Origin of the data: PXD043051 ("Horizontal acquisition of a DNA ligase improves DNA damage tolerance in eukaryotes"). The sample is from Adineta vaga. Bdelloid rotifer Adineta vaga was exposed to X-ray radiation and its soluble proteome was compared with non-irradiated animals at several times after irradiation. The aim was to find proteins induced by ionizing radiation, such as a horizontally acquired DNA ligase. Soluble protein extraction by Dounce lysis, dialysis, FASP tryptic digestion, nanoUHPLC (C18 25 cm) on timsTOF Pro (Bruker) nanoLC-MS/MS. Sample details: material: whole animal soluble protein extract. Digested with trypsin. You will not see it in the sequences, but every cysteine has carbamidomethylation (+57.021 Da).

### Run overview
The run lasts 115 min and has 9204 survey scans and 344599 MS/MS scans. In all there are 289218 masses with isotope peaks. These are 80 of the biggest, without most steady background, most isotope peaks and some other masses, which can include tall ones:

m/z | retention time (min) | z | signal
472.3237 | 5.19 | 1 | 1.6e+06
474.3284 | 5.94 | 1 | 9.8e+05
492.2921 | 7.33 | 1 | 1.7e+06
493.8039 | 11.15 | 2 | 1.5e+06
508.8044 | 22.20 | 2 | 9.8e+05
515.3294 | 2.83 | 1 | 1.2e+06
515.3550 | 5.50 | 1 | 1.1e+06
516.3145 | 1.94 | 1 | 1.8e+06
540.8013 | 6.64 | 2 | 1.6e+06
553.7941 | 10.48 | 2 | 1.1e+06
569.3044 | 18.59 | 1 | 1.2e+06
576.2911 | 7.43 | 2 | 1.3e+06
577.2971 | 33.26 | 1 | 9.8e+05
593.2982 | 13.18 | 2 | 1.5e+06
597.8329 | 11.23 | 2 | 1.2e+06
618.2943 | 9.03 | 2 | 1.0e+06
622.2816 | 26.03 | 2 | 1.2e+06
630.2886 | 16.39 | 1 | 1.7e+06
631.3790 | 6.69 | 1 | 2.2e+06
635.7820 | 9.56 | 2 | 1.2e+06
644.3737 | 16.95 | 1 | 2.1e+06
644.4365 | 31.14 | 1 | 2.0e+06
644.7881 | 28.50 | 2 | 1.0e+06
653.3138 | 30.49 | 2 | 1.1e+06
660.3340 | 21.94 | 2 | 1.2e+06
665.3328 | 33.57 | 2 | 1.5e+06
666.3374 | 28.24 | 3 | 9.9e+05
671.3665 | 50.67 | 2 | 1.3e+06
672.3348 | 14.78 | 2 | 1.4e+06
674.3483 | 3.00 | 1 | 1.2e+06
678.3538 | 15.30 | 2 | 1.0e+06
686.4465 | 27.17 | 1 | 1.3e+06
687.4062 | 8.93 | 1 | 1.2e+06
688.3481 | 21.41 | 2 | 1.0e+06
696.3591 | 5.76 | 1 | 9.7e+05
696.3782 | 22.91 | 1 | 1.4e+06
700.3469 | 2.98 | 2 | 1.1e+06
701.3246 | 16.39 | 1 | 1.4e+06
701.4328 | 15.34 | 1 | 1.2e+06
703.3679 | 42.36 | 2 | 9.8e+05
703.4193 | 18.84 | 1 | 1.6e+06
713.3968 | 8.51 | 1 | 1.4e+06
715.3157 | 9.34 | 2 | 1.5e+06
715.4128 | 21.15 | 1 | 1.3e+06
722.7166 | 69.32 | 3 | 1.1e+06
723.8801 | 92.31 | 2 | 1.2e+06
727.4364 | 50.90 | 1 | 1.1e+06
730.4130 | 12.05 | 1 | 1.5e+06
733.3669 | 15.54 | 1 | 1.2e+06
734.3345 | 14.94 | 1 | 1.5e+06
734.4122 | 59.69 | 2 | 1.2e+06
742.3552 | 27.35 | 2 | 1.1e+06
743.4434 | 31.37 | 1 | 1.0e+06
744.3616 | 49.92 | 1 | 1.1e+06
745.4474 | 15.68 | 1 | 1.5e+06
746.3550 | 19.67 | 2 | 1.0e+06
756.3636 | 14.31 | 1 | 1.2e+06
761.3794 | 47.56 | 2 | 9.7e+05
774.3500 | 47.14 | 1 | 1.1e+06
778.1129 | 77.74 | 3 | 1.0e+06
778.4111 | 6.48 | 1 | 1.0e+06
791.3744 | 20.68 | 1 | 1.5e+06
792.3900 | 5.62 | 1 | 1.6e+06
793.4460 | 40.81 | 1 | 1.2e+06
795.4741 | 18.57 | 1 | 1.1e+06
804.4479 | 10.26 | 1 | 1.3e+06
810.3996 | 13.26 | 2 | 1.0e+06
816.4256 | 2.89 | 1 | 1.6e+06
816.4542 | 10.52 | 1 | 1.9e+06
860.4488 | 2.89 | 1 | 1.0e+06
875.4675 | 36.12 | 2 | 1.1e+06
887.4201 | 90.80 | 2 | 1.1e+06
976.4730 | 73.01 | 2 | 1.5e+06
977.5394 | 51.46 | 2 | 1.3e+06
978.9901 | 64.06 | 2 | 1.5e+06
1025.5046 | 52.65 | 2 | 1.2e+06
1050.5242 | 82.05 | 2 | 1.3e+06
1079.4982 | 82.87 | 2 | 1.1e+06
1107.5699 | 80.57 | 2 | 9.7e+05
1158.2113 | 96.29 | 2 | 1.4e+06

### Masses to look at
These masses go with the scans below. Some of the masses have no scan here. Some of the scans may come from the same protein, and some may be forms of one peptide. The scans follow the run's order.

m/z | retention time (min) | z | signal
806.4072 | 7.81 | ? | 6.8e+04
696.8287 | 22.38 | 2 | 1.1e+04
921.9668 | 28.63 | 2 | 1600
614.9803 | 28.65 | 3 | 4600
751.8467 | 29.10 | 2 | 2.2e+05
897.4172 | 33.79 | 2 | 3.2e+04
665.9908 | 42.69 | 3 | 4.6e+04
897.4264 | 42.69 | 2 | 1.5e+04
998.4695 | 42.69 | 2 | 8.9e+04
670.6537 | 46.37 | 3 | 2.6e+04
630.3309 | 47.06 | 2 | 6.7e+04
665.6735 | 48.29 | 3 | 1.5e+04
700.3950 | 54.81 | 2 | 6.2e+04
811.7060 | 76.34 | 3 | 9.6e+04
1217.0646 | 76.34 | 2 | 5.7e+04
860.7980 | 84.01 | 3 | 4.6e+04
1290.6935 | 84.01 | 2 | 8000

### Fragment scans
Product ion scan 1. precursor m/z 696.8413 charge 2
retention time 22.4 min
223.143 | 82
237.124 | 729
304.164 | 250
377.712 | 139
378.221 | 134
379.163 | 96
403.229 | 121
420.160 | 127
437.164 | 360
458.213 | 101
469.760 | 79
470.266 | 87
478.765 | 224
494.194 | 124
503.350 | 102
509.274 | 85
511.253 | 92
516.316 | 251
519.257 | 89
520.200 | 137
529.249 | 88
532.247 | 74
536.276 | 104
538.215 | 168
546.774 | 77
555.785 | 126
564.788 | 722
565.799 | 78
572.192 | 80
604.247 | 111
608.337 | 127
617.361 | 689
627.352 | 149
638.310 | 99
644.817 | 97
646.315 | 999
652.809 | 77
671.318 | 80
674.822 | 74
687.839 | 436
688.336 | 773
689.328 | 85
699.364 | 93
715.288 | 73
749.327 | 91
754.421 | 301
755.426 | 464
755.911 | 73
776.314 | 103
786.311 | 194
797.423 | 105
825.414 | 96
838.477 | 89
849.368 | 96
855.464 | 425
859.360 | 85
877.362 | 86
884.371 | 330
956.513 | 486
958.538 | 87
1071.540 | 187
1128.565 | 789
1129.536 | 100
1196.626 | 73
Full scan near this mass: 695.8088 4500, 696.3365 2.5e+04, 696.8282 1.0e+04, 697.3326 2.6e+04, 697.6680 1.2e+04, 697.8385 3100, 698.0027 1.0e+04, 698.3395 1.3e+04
Peak identities:
237.124 → a2
304.164 → y2
377.712 → y6++
403.229 → y3
437.164 → b4
469.760 → y8-H2O++
470.266 → y8-H2O++ isotope
478.765 → y8++
516.316 → y4
520.200 → b5-H2O
536.276 → y9++
538.215 → b5
555.785 → y10-H2O++
564.788 → y10++
617.361 → y5
646.315 → y11++
687.839 → prec-H2O++
688.336 → prec-NH3++
754.421 → y6
776.314 → b7
849.368 → a8
855.464 → y7
859.360 → b8-H2O
877.362 → b8
956.513 → y8
1071.540 → y9
1128.565 → y10
Call: TYGDTTHTLVER (0.99)

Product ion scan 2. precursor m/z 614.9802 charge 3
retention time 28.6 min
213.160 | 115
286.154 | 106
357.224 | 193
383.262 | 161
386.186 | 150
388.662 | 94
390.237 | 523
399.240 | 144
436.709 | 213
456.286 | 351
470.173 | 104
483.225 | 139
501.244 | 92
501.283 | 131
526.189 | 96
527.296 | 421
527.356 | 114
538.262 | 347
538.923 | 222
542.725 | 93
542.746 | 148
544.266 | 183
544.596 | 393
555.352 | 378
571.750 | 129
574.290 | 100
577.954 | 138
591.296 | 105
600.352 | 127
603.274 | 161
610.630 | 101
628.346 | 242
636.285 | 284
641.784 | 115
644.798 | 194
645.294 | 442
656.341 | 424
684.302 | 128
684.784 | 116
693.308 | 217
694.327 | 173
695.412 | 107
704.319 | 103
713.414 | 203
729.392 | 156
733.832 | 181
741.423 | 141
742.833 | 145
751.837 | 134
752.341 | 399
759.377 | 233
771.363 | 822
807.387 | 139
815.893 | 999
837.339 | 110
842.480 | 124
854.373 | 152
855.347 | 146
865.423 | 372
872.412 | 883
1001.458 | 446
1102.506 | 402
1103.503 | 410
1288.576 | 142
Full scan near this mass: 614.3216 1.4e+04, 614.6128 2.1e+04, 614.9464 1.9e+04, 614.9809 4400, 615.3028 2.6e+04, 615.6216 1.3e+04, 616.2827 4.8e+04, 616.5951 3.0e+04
Peak identities:
213.160 → b2
386.186 → y7++
390.237 → y4
436.709 → y8++
456.286 → b4
527.296 → y5
544.266 → y14+++
656.341 → y6
694.327 → y12++
742.833 → y13-H2O++
751.837 → y13++
771.363 → y7
807.387 → y14-NH3++
815.893 → y14++
865.423 → y15++
872.412 → y8
Call: IVKDIWTDTDQ(+0.98)HGSVK (0.99)

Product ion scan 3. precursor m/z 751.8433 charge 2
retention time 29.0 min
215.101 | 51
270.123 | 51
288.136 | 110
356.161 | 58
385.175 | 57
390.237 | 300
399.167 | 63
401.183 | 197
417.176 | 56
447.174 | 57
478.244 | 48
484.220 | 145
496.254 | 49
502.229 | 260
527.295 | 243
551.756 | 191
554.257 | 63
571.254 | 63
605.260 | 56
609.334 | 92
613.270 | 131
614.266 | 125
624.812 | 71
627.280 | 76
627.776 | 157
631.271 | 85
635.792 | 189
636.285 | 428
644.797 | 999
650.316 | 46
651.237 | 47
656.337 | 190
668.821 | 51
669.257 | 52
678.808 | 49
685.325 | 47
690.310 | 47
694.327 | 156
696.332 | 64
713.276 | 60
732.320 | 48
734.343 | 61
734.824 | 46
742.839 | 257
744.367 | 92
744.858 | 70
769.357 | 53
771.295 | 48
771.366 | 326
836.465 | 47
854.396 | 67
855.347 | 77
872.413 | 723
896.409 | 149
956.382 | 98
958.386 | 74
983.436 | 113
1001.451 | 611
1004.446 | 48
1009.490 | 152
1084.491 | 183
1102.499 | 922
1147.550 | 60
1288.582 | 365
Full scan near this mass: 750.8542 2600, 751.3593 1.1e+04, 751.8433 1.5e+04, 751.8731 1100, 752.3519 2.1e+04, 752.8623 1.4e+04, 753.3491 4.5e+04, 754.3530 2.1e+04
Relative to scan 2, this peptide measures about 340.25 Da lighter. Shared peaks include that scan's y4, y5, y6, y7, y8 and y12++.
Peak identities:
390.237 → y4
527.295 → y5
613.270 → b5-H2O
631.271 → b5
656.337 → y6
685.325 → y12-H2O++
694.327 → y12++
732.320 → b6
742.839 → prec-H2O++
771.366 → y7
854.396 → y8-H2O
872.413 → y8
958.386 → b8-H2O
Call: DIWTDTDQ(+0.98)HGSVK (0.99)

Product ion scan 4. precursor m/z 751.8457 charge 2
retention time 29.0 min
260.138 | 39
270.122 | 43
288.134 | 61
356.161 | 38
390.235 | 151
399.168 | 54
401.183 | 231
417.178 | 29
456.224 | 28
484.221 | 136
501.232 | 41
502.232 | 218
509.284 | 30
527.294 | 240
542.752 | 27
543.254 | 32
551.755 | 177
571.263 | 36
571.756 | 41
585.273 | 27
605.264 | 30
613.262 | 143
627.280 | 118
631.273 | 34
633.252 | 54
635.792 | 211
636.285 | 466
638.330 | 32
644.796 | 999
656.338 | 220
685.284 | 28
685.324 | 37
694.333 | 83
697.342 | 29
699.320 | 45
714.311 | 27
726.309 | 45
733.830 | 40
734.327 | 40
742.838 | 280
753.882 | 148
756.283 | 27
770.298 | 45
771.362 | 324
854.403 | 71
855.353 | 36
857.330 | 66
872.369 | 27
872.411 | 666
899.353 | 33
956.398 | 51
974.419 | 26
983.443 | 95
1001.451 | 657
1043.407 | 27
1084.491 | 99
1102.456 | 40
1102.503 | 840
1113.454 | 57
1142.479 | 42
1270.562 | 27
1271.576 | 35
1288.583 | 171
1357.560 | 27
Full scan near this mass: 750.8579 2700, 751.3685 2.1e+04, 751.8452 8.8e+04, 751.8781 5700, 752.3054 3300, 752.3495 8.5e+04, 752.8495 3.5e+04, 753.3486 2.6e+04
The same precursor as scan 3 and at about the same time. Shared peaks include that scan's b5, y4, y5, y6, y7, y8 and y12++.
Peak identities:
390.235 → y4
509.284 → y5-H2O
527.294 → y5
613.262 → b5-H2O
631.273 → b5
638.330 → y6-H2O
656.338 → y6
685.324 → y12-H2O++
694.333 → y12++
714.311 → b6-H2O
742.838 → prec-H2O++
771.362 → y7
854.403 → y8-H2O
872.411 → y8
1113.454 → b9
Call: DIWTDTDQ(+0.98)HGSVK (0.99)

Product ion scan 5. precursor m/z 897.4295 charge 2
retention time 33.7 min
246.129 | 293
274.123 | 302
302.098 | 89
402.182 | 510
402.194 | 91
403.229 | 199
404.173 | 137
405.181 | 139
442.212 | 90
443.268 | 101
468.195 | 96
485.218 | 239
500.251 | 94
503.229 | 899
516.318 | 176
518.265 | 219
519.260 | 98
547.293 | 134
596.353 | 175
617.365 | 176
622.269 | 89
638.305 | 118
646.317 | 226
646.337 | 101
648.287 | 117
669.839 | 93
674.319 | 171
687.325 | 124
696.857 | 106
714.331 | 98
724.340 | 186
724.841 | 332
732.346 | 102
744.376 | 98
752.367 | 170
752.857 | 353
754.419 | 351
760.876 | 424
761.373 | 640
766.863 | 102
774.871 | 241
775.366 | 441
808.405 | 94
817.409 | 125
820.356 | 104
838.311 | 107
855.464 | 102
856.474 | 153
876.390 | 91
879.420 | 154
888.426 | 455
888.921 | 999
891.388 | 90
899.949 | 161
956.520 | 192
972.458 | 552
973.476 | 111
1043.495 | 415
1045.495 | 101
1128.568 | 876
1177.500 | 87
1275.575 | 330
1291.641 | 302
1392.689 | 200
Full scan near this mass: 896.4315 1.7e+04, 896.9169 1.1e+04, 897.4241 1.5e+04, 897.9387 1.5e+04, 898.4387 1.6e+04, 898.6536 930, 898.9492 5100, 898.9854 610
Against scan 1, the neutral mass is about 401.18 Da heavier. Recurring here: scan 1's y3, y4, y5, y6, y7, y8, y10 and y11++. Shifted by that mass: that scan's b7 to 1177.500 (b10 here).
Peak identities:
246.129 → a2
274.123 → b2
402.182 → b3
403.229 → y3
485.218 → b4-H2O
503.229 → b4
516.318 → y4
617.365 → y5
646.317 → y11++
648.287 → b5-H2O
752.367 → y13-NH3++
754.419 → y6
760.876 → y13++
761.373 → y13++ isotope
808.405 → y14-H2O++
817.409 → y14++
855.464 → y7
888.426 → prec-H2O++
888.921 → prec-NH3++
956.520 → y8
1128.568 → y10
1177.500 → b10
1291.641 → y11
1392.689 → y12
Call: CIQTYGDTTHTLVER (0.99)

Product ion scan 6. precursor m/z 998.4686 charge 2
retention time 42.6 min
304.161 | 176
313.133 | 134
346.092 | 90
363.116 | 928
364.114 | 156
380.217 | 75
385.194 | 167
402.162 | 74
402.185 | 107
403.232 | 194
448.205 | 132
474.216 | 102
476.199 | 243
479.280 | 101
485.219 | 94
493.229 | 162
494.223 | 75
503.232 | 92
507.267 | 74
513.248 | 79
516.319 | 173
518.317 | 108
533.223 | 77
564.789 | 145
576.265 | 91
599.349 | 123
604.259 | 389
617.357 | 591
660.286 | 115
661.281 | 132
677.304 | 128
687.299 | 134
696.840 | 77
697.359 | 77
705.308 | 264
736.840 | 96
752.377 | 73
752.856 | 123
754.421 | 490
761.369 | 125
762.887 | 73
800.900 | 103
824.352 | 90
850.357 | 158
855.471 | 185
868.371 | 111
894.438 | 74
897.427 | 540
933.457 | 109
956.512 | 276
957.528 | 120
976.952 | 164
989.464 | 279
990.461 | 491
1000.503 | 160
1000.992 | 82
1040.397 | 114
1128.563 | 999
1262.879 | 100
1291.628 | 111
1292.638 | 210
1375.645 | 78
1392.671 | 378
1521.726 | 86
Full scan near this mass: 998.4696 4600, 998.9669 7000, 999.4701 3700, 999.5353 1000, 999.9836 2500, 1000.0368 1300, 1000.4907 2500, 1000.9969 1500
Compared with scan 5, the neutral mass is about 202.08 Da heavier. The peaks in common include scan 5's y4, y5, y6, y7, y8, y10, y11 and y12. Moved by the same mass: that scan's b2 to 476.199 (b4 here), b3 to 604.259 (b5 here), b4 to 705.308 (b6 here).
Peak identities:
304.161 → y2
363.116 → b3
403.232 → y3
448.205 → a4
476.199 → b4
503.232 → CIQT internal
516.319 → y4
564.789 → y10++
576.265 → a5
599.349 → y5-H2O
604.259 → b5
617.357 → y5
687.299 → b6-H2O
696.840 → y12++
705.308 → b6
754.421 → y6
850.357 → b7-H2O
855.471 → y7
868.371 → b7
897.427 → y15++
956.512 → y8
989.464 → prec-H2O++
1128.563 → y10
1291.628 → y11
1375.645 → y12-NH3
1392.671 → y12
Call: MACIQTYGDTTHTLVER (0.99)

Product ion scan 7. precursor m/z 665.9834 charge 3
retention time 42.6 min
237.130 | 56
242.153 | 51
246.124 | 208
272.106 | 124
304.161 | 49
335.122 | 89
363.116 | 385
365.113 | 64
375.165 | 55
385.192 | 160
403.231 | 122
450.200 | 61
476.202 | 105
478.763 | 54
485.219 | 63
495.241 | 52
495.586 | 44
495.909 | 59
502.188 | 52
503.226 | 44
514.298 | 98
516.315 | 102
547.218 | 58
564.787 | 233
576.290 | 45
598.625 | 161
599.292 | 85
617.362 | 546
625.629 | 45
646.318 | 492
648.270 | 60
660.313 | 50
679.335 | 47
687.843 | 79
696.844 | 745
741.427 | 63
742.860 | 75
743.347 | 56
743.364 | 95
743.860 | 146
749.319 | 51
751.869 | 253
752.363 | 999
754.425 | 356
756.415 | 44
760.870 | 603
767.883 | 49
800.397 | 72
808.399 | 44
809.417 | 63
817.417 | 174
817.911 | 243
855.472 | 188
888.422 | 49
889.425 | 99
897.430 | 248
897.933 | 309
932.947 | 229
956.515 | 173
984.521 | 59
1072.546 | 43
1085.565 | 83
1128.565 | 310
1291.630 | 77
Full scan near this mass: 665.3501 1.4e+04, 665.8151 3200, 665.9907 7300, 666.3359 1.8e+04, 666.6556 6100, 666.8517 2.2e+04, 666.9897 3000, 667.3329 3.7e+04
The same neutral mass as scan 6, in a different charge state and at about the same time. Shared peaks include that scan's y6, y7, y8, y10, y10++, y11, y12++ and y15++.
Peak identities:
242.153 → IQ internal
304.161 → y2
335.122 → a3
363.116 → b3
403.231 → y3
450.200 → QTYG internal
476.202 → b4
478.763 → y8++
503.226 → CIQT internal
516.315 → y4
564.787 → y10++
598.625 → y15+++
617.362 → y5
646.318 → y11++
687.843 → y12-H2O++
696.844 → y12++
751.869 → y13-H2O++
752.363 → y13-NH3++
754.425 → y6
760.870 → y13++
817.417 → y14++
817.911 → y14++ isotope
855.472 → y7
888.422 → y15-H2O++
897.430 → y15++
897.933 → y15++ isotope
932.947 → y16++
956.515 → y8
1128.565 → y10
1291.630 → y11
Call: MACIQTYGDTTHTLVER (0.99)

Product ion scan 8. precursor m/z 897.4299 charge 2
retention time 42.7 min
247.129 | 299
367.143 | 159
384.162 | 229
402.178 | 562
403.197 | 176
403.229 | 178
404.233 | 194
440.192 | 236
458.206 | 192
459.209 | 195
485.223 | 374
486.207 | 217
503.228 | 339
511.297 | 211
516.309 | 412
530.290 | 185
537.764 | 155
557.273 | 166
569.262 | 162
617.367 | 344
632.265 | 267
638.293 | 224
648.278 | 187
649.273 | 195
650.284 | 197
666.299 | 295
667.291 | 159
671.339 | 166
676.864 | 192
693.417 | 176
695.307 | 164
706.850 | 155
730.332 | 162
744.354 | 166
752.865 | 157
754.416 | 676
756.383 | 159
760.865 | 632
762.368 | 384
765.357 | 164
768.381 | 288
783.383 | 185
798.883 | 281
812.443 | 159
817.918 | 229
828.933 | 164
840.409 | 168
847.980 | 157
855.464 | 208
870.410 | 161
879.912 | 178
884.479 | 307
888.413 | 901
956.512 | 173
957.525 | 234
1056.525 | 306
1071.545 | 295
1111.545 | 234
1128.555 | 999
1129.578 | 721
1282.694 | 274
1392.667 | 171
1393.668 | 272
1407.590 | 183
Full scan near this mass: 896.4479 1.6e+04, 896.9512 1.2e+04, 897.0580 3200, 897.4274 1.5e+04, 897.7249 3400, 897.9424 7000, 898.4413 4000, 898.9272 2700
Same precursor as scan 5, but 9 min later. Recurring here: that scan's y4, y5, y6, y7, y8, y10, y12 and y13++.
Peak identities:
402.178 → b3
403.229 → y3
485.223 → b4-H2O
486.207 → b4-NH3
503.228 → b4
516.309 → y4
617.367 → y5
638.293 → a5
648.278 → b5-H2O
649.273 → b5-NH3
666.299 → b5
754.416 → y6
760.865 → y13++
855.464 → y7
888.413 → prec-H2O++
956.512 → y8
1071.545 → y9
1111.545 → y10-NH3
1128.555 → y10
1392.667 → y12
1393.668 → y12 isotope
Call: CIQTYGDTTHTLVER (0.99)

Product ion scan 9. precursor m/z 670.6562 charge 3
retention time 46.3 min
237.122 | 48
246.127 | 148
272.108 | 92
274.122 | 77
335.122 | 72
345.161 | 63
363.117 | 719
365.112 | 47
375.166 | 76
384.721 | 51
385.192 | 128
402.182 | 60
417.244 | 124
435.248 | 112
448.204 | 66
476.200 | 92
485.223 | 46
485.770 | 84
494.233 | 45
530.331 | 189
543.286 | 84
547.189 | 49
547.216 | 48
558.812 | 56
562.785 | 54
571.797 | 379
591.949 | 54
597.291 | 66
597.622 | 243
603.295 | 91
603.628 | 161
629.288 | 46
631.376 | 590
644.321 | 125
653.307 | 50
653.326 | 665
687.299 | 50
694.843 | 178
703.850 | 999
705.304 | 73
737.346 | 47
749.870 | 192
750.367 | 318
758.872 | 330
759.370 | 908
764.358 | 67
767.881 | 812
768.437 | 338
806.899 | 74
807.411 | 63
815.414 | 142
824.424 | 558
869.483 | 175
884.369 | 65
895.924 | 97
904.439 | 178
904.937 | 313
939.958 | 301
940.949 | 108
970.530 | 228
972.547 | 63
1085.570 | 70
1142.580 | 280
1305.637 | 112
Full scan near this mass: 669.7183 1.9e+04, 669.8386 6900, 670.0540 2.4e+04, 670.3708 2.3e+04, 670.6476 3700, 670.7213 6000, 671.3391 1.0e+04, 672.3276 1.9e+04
Against scan 7, the neutral mass is about 14.02 Da heavier. Shared peaks include scan 7's b3 and b4. Moved by the same mass: scan 7's y3 to 417.244, y4 to 530.331, y5 to 631.376, y6 to 768.437, y7 to 869.483.
Peak identities:
246.127 → CI-CO internal
274.122 → CI internal
335.122 → a3
345.161 → ACI internal
363.117 → b3
384.721 → y6++
402.182 → CIQ internal
417.244 → y3
435.248 → y7++
448.204 → a4
476.200 → b4
485.770 → y8++
530.331 → y4
543.286 → y9++
562.785 → y10-H2O++
571.797 → y10++
603.295 → y15+++
603.628 → y15+++ isotope
631.376 → y5
644.321 → y11-H2O++
653.326 → y11++
687.299 → b6-H2O
694.843 → y12-H2O++
703.850 → y12++
705.304 → b6
758.872 → y13-H2O++
759.370 → y13-NH3++
767.881 → y13++
768.437 → y6
815.414 → y14-H2O++
824.424 → y14++
869.483 → y7
895.924 → y15-NH3++
904.439 → y15++
904.937 → y15++ isotope
939.958 → y16++
970.530 → y8
1085.570 → y9
1142.580 → y10
1305.637 → y11
Call: MACIQTYGDTTHTLVE(+14.02)R (0.80); MACIQTYGDTTHTLVER(+14.02) (0.05)
The doubt is over which residue is modified.

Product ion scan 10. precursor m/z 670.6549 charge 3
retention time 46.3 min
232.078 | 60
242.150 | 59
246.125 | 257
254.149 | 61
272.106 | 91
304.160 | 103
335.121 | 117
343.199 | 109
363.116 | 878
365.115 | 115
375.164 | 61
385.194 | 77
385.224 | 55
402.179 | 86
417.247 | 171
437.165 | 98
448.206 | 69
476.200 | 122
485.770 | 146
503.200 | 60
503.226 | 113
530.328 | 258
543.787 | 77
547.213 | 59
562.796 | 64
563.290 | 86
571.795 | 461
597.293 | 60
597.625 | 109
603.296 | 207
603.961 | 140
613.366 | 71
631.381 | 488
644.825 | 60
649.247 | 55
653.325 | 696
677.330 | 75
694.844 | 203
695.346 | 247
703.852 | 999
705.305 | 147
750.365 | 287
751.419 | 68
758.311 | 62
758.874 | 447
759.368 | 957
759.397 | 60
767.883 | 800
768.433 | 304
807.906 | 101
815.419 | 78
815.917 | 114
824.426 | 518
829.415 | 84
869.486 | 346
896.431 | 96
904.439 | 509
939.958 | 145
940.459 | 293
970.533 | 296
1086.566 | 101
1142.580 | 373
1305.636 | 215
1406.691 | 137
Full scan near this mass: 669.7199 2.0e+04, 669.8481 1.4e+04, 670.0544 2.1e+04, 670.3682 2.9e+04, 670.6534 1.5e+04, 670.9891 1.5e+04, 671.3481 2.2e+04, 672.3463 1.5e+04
Compared with scan 7, the neutral mass is about 14.01 Da heavier. Shared peaks include that scan's b3 and b4. Shifted by that mass: scan 7's y3 to 417.247, y4 to 530.328, y5 to 631.381, y6 to 768.433, y7 to 869.486.
Peak identities:
242.150 → IQ internal
335.121 → a3
343.199 → IQT internal
363.116 → b3
402.179 → CIQ internal
417.247 → y3
437.165 → TYGD internal
448.206 → a4
476.200 → b4
485.770 → y8++
503.226 → CIQT internal
530.328 → y4
562.796 → y10-H2O++
563.290 → y10-NH3++
571.795 → y10++
603.296 → y15+++
613.366 → y5-H2O
631.381 → y5
653.325 → y11++
694.844 → y12-H2O++
695.346 → y12-NH3++
703.852 → y12++
705.305 → b6
751.419 → y6-NH3
758.874 → y13-H2O++
759.368 → y13-NH3++
767.883 → y13++
768.433 → y6
815.419 → y14-H2O++
815.917 → y14-NH3++
824.426 → y14++
869.486 → y7
904.439 → y15++
939.958 → y16++
940.459 → y16++ isotope
970.533 → y8
1142.580 → y10
1305.636 → y11
1406.691 → y12
Call: MACIQTYGDTTHTLVE(+14.02)R (0.75); MACIQTYGDTTHTLVER(+14.02) (0.05); anything else (0.20)
The doubt is over which residue is modified.

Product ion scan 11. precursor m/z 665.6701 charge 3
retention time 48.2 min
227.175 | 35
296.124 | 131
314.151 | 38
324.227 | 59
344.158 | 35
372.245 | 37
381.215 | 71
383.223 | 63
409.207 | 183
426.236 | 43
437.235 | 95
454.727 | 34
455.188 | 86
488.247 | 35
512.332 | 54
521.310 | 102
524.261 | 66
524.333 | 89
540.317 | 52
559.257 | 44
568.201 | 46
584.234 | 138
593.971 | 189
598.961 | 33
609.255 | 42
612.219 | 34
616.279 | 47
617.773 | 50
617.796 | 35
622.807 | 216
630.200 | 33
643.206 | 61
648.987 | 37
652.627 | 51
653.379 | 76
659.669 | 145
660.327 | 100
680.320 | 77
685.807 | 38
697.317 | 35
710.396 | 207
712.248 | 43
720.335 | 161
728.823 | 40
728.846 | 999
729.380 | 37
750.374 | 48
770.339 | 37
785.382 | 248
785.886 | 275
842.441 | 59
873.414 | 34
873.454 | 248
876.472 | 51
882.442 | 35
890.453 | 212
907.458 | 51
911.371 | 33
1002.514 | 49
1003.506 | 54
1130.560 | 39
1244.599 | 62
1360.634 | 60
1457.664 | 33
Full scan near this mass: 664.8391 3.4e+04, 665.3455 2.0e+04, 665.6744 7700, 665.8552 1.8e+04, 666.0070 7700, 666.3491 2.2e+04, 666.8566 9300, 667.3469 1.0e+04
Peak identities:
227.175 → LL internal
296.124 → b3-NH3
324.227 → PLL internal
409.207 → b4-NH3
426.236 → b4
437.235 → y7++
455.188 → PDNQ internal
521.310 → b5-H2O
524.333 → y4
584.234 → PDNQE internal
593.971 → y15+++
622.807 → y10++
653.379 → y5
659.669 → prec-H2O+++
680.320 → y11++
710.396 → y6
720.335 → y12-NH3++
728.846 → y12++
785.382 → y13++
785.886 → y13++ isotope
873.454 → y7
890.453 → y15++
1002.514 → y8
1130.560 → y9
1244.599 → y10
Call: QSPLLPDNQEYGEHLVR (0.99)

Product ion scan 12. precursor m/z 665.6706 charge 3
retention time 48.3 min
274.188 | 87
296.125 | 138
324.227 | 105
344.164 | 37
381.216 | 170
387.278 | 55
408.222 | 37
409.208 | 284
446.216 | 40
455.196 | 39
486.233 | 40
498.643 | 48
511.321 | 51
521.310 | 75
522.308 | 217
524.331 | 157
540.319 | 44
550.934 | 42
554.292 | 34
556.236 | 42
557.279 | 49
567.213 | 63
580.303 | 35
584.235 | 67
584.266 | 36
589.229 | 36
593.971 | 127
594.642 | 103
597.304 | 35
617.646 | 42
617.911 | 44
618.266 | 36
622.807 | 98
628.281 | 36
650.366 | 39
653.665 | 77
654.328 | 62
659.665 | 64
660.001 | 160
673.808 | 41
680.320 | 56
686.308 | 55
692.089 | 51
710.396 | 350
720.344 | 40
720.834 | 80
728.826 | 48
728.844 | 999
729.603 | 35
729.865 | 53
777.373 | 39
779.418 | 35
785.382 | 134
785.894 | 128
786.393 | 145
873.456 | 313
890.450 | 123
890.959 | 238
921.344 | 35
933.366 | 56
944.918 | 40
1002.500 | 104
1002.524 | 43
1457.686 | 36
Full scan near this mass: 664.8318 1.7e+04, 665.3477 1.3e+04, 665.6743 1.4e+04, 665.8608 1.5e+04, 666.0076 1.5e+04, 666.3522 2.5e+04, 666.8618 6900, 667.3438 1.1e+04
Same precursor as scan 11 and at about the same time. The peaks in common include scan 11's y7, y8, y10++, y11++, y12++, y13++, y15++ and y15+++.
Peak identities:
274.188 → y2
296.125 → b3-NH3
324.227 → PLL internal
387.278 → y3
408.222 → b4-H2O
409.208 → b4-NH3
521.310 → b5-H2O
524.331 → y4
557.279 → y9-NH3++
584.235 → PDNQE internal
593.971 → y15+++
622.807 → y10++
659.665 → prec-H2O+++
660.001 → prec-NH3+++
680.320 → y11++
710.396 → y6
728.844 → y12++
785.382 → y13++
873.456 → y7
890.450 → y15++
890.959 → y15++ isotope
1002.500 → y8
Call: QSPLLPDNQEYGEHLVR (0.99)

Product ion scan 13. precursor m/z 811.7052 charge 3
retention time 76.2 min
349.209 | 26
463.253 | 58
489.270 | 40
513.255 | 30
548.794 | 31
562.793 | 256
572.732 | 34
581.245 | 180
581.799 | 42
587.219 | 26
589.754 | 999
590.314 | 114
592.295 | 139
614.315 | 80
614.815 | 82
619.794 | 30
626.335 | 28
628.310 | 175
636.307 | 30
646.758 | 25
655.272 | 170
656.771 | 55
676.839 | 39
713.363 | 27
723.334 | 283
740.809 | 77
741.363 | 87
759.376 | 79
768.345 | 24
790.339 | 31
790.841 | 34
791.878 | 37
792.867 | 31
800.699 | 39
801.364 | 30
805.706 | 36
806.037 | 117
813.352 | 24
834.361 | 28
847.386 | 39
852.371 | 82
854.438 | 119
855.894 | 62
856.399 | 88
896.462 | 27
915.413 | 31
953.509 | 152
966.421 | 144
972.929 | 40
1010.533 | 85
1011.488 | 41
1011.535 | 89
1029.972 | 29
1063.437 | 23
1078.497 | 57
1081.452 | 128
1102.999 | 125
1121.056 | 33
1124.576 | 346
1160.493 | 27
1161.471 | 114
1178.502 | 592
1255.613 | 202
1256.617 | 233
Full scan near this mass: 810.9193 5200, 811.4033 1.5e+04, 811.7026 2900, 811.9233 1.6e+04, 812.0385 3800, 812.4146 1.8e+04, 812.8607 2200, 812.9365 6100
Peak identities:
349.209 → y3
463.253 → y4
489.270 → b4
562.793 → b10++
581.245 → y10-NH3++
589.754 → y10++
592.295 → y5
619.794 → b11-NH3++
628.310 → b11++
646.758 → y11-NH3++
655.272 → y11++
676.839 → b12++
713.363 → a6
723.334 → y6
740.809 → y13++
741.363 → b6
790.339 → y14++
790.841 → y14++ isotope
805.706 → prec-H2O+++
806.037 → prec-NH3+++
834.361 → y7-H2O
847.386 → b15-NH3++
852.371 → y7
854.438 → b7
855.894 → b15++
856.399 → b15++ isotope
915.413 → y16++
953.509 → b8
966.421 → y8
972.929 → y17++
1010.533 → b9
1011.535 → b9 isotope
1063.437 → y9-H2O
1081.452 → y9
1102.999 → y19++
1124.576 → b10
1161.471 → y10-NH3
1178.502 → y10
1255.613 → b11
1256.617 → b11 isotope
Call: LDFIDHIVGNMPDNEMENTTK (0.99)

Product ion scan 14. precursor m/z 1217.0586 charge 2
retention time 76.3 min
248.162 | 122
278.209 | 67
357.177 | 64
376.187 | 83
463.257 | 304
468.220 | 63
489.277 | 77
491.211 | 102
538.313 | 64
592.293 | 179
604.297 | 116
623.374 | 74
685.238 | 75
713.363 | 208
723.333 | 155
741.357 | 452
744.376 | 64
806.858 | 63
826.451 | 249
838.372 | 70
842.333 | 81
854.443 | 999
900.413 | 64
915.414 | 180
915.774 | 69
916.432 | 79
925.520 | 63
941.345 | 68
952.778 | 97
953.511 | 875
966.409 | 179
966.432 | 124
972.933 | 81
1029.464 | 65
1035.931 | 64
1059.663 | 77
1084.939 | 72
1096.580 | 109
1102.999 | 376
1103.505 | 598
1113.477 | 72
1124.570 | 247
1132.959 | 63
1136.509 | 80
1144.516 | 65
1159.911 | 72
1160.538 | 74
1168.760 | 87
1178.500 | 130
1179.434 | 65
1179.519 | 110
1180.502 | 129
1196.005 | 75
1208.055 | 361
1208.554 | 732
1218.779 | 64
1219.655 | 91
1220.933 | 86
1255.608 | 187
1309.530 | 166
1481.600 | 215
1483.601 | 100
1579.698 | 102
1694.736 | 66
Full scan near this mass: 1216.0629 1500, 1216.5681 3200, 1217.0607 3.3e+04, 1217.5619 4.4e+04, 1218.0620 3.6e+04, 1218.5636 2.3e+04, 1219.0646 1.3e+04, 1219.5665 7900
Same neutral mass as scan 13, in a different charge state and at about the same time. Shared peaks include that scan's y4, y5, y6, y8, y10, y16++, y17++ and y19++.
Peak identities:
248.162 → y2
376.187 → b3
463.257 → y4
489.277 → b4
491.211 → DFID internal
592.293 → y5
604.297 → b5
713.363 → a6
723.333 → y6
741.357 → b6
826.451 → a7
838.372 → y15-NH3++
854.443 → b7
915.414 → y16++
925.520 → a8
953.511 → b8
966.409 → y8
972.933 → y17++
1029.464 → y18++
1096.580 → a10
1102.999 → y19++
1103.505 → y19++ isotope
1124.570 → b10
1178.500 → y10
1208.055 → prec-H2O++
1208.554 → prec-NH3++
1255.608 → b11
1309.530 → y11
1579.698 → y14
Call: LDFIDHIVGNMPDNEMENTTK (0.99)

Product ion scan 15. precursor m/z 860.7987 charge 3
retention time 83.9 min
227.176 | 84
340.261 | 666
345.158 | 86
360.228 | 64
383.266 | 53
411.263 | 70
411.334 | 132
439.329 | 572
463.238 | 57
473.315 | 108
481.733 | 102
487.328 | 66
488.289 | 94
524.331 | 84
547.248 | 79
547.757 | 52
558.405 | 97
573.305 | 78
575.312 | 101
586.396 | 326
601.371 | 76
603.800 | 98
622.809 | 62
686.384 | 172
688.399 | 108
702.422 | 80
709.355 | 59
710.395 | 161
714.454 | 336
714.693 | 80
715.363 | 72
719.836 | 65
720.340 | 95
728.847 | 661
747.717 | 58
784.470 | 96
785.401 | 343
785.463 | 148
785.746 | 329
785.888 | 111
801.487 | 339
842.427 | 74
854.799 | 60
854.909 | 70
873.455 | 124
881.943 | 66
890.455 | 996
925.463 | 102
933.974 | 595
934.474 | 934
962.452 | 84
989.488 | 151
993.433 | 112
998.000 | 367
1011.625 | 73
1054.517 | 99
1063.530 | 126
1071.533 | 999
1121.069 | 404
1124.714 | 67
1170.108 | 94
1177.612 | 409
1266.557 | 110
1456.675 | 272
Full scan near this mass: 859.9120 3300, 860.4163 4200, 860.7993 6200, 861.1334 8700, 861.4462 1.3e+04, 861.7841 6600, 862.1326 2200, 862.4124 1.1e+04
Compared with scan 12, the neutral mass is about 585.38 Da heavier. The peaks in common include scan 12's y4, y6, y7, y10++, y12++ and y15++.
Peak identities:
227.176 → b2
340.261 → b3
360.228 → IVF internal
411.263 → SPLL internal
411.334 → a4
439.329 → b4
473.315 → IIVF internal
488.289 → IVFQ internal
524.331 → y4
558.405 → a5
586.396 → b5
622.809 → y10++
710.395 → y6
714.454 → b6
719.836 → y12-H2O++
720.340 → y12-NH3++
728.847 → y12++
747.717 → y19+++
784.470 → b7-NH3
801.487 → b7
854.799 → prec-H2O+++
873.455 → y7
881.943 → y15-NH3++
890.455 → y15++
925.463 → y16-NH3++
933.974 → y16++
934.474 → y16++ isotope
989.488 → y17-NH3++
998.000 → y17++
1011.625 → b9
1071.533 → y18++
1121.069 → y19++
1124.714 → b10
1177.612 → y20++
1456.675 → y12
Call: IIIVFQSPLLPDNQEYGEHLVR (0.99)

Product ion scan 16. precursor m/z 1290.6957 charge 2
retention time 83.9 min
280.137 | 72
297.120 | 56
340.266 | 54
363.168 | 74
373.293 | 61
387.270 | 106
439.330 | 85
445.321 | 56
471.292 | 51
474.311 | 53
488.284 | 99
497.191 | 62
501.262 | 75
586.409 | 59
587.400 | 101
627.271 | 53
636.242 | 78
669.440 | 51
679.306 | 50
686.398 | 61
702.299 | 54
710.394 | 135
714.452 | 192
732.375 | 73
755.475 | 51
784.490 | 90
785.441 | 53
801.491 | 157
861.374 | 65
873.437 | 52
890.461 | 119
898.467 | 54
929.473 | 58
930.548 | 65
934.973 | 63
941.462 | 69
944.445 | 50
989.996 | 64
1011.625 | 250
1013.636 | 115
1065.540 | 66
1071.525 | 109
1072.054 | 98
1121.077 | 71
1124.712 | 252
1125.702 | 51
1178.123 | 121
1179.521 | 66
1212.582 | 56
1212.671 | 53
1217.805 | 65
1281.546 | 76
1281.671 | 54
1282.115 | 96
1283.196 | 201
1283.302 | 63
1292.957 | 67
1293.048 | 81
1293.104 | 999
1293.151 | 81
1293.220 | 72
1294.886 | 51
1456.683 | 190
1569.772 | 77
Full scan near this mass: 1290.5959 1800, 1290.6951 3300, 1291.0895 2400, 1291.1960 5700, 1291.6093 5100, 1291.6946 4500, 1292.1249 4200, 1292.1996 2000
The same neutral mass as scan 15, in a different charge state and at about the same time. Recurring here: that scan's b7, b9, b10, y6, y12, y15++, y18++ and y19++.
Peak identities:
340.266 → b3
363.168 → FQS internal
387.270 → y3
439.330 → b4
710.394 → y6
714.452 → b6
801.491 → b7
890.461 → y15++
1011.625 → b9
1071.525 → y18++
1121.077 → y19++
1124.712 → b10
1281.671 → prec-H2O++
1456.683 → y12
1569.772 → y13
Call: IIIVFQSPLLPDNQEYGEHLVR (0.90)

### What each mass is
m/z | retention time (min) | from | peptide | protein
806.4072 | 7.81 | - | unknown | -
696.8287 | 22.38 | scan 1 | TYGDTTHTLVER | 4-hydroxyphenylpyruvate dioxygenase (A0A819HJQ7)
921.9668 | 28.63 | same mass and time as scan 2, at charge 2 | IVKDIWTDTDQ(+0.98)HGSVK | 4-hydroxyphenylpyruvate dioxygenase (A0A819HJQ7)
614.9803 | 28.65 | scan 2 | IVKDIWTDTDQ(+0.98)HGSVK | 4-hydroxyphenylpyruvate dioxygenase (A0A819HJQ7)
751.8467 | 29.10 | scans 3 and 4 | DIWTDTDQ(+0.98)HGSVK | 4-hydroxyphenylpyruvate dioxygenase (A0A819HJQ7)
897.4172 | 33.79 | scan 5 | CIQTYGDTTHTLVER | 4-hydroxyphenylpyruvate dioxygenase (A0A819HJQ7)
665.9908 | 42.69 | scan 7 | MACIQTYGDTTHTLVER | 4-hydroxyphenylpyruvate dioxygenase (A0A819HJQ7)
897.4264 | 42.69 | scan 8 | CIQTYGDTTHTLVER | 4-hydroxyphenylpyruvate dioxygenase (A0A819HJQ7)
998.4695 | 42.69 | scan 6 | MACIQTYGDTTHTLVER | 4-hydroxyphenylpyruvate dioxygenase (A0A819HJQ7)
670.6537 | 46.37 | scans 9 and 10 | MACIQTYGDTTHTLVE(+14.02)R (site uncertain) | 4-hydroxyphenylpyruvate dioxygenase (A0A819HJQ7)
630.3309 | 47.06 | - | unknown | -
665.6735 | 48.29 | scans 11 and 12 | QSPLLPDNQEYGEHLVR | 4-hydroxyphenylpyruvate dioxygenase (A0A819HJQ7)
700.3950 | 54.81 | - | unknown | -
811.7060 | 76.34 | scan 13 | LDFIDHIVGNMPDNEMENTTK | 4-hydroxyphenylpyruvate dioxygenase (A0A819HJQ7)
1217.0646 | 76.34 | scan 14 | LDFIDHIVGNMPDNEMENTTK | 4-hydroxyphenylpyruvate dioxygenase (A0A819HJQ7)
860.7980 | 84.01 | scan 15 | IIIVFQSPLLPDNQEYGEHLVR | 4-hydroxyphenylpyruvate dioxygenase (A0A819HJQ7)
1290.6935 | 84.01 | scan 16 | IIIVFQSPLLPDNQEYGEHLVR | 4-hydroxyphenylpyruvate dioxygenase (A0A819HJQ7)

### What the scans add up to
- Scans 1, 2, 3, 4, 5, 6, 7, 8, 9, 11, 12, 13, 14, 15 and 16: 8 peptides of 4-hydroxyphenylpyruvate dioxygenase (KXQ929_LOCUS22871, A0A819HJQ7, Adineta steineri). These scans cover residues 58-79, 108-140 and 171-191 of its 374 residues. Scan 10 may belong here too.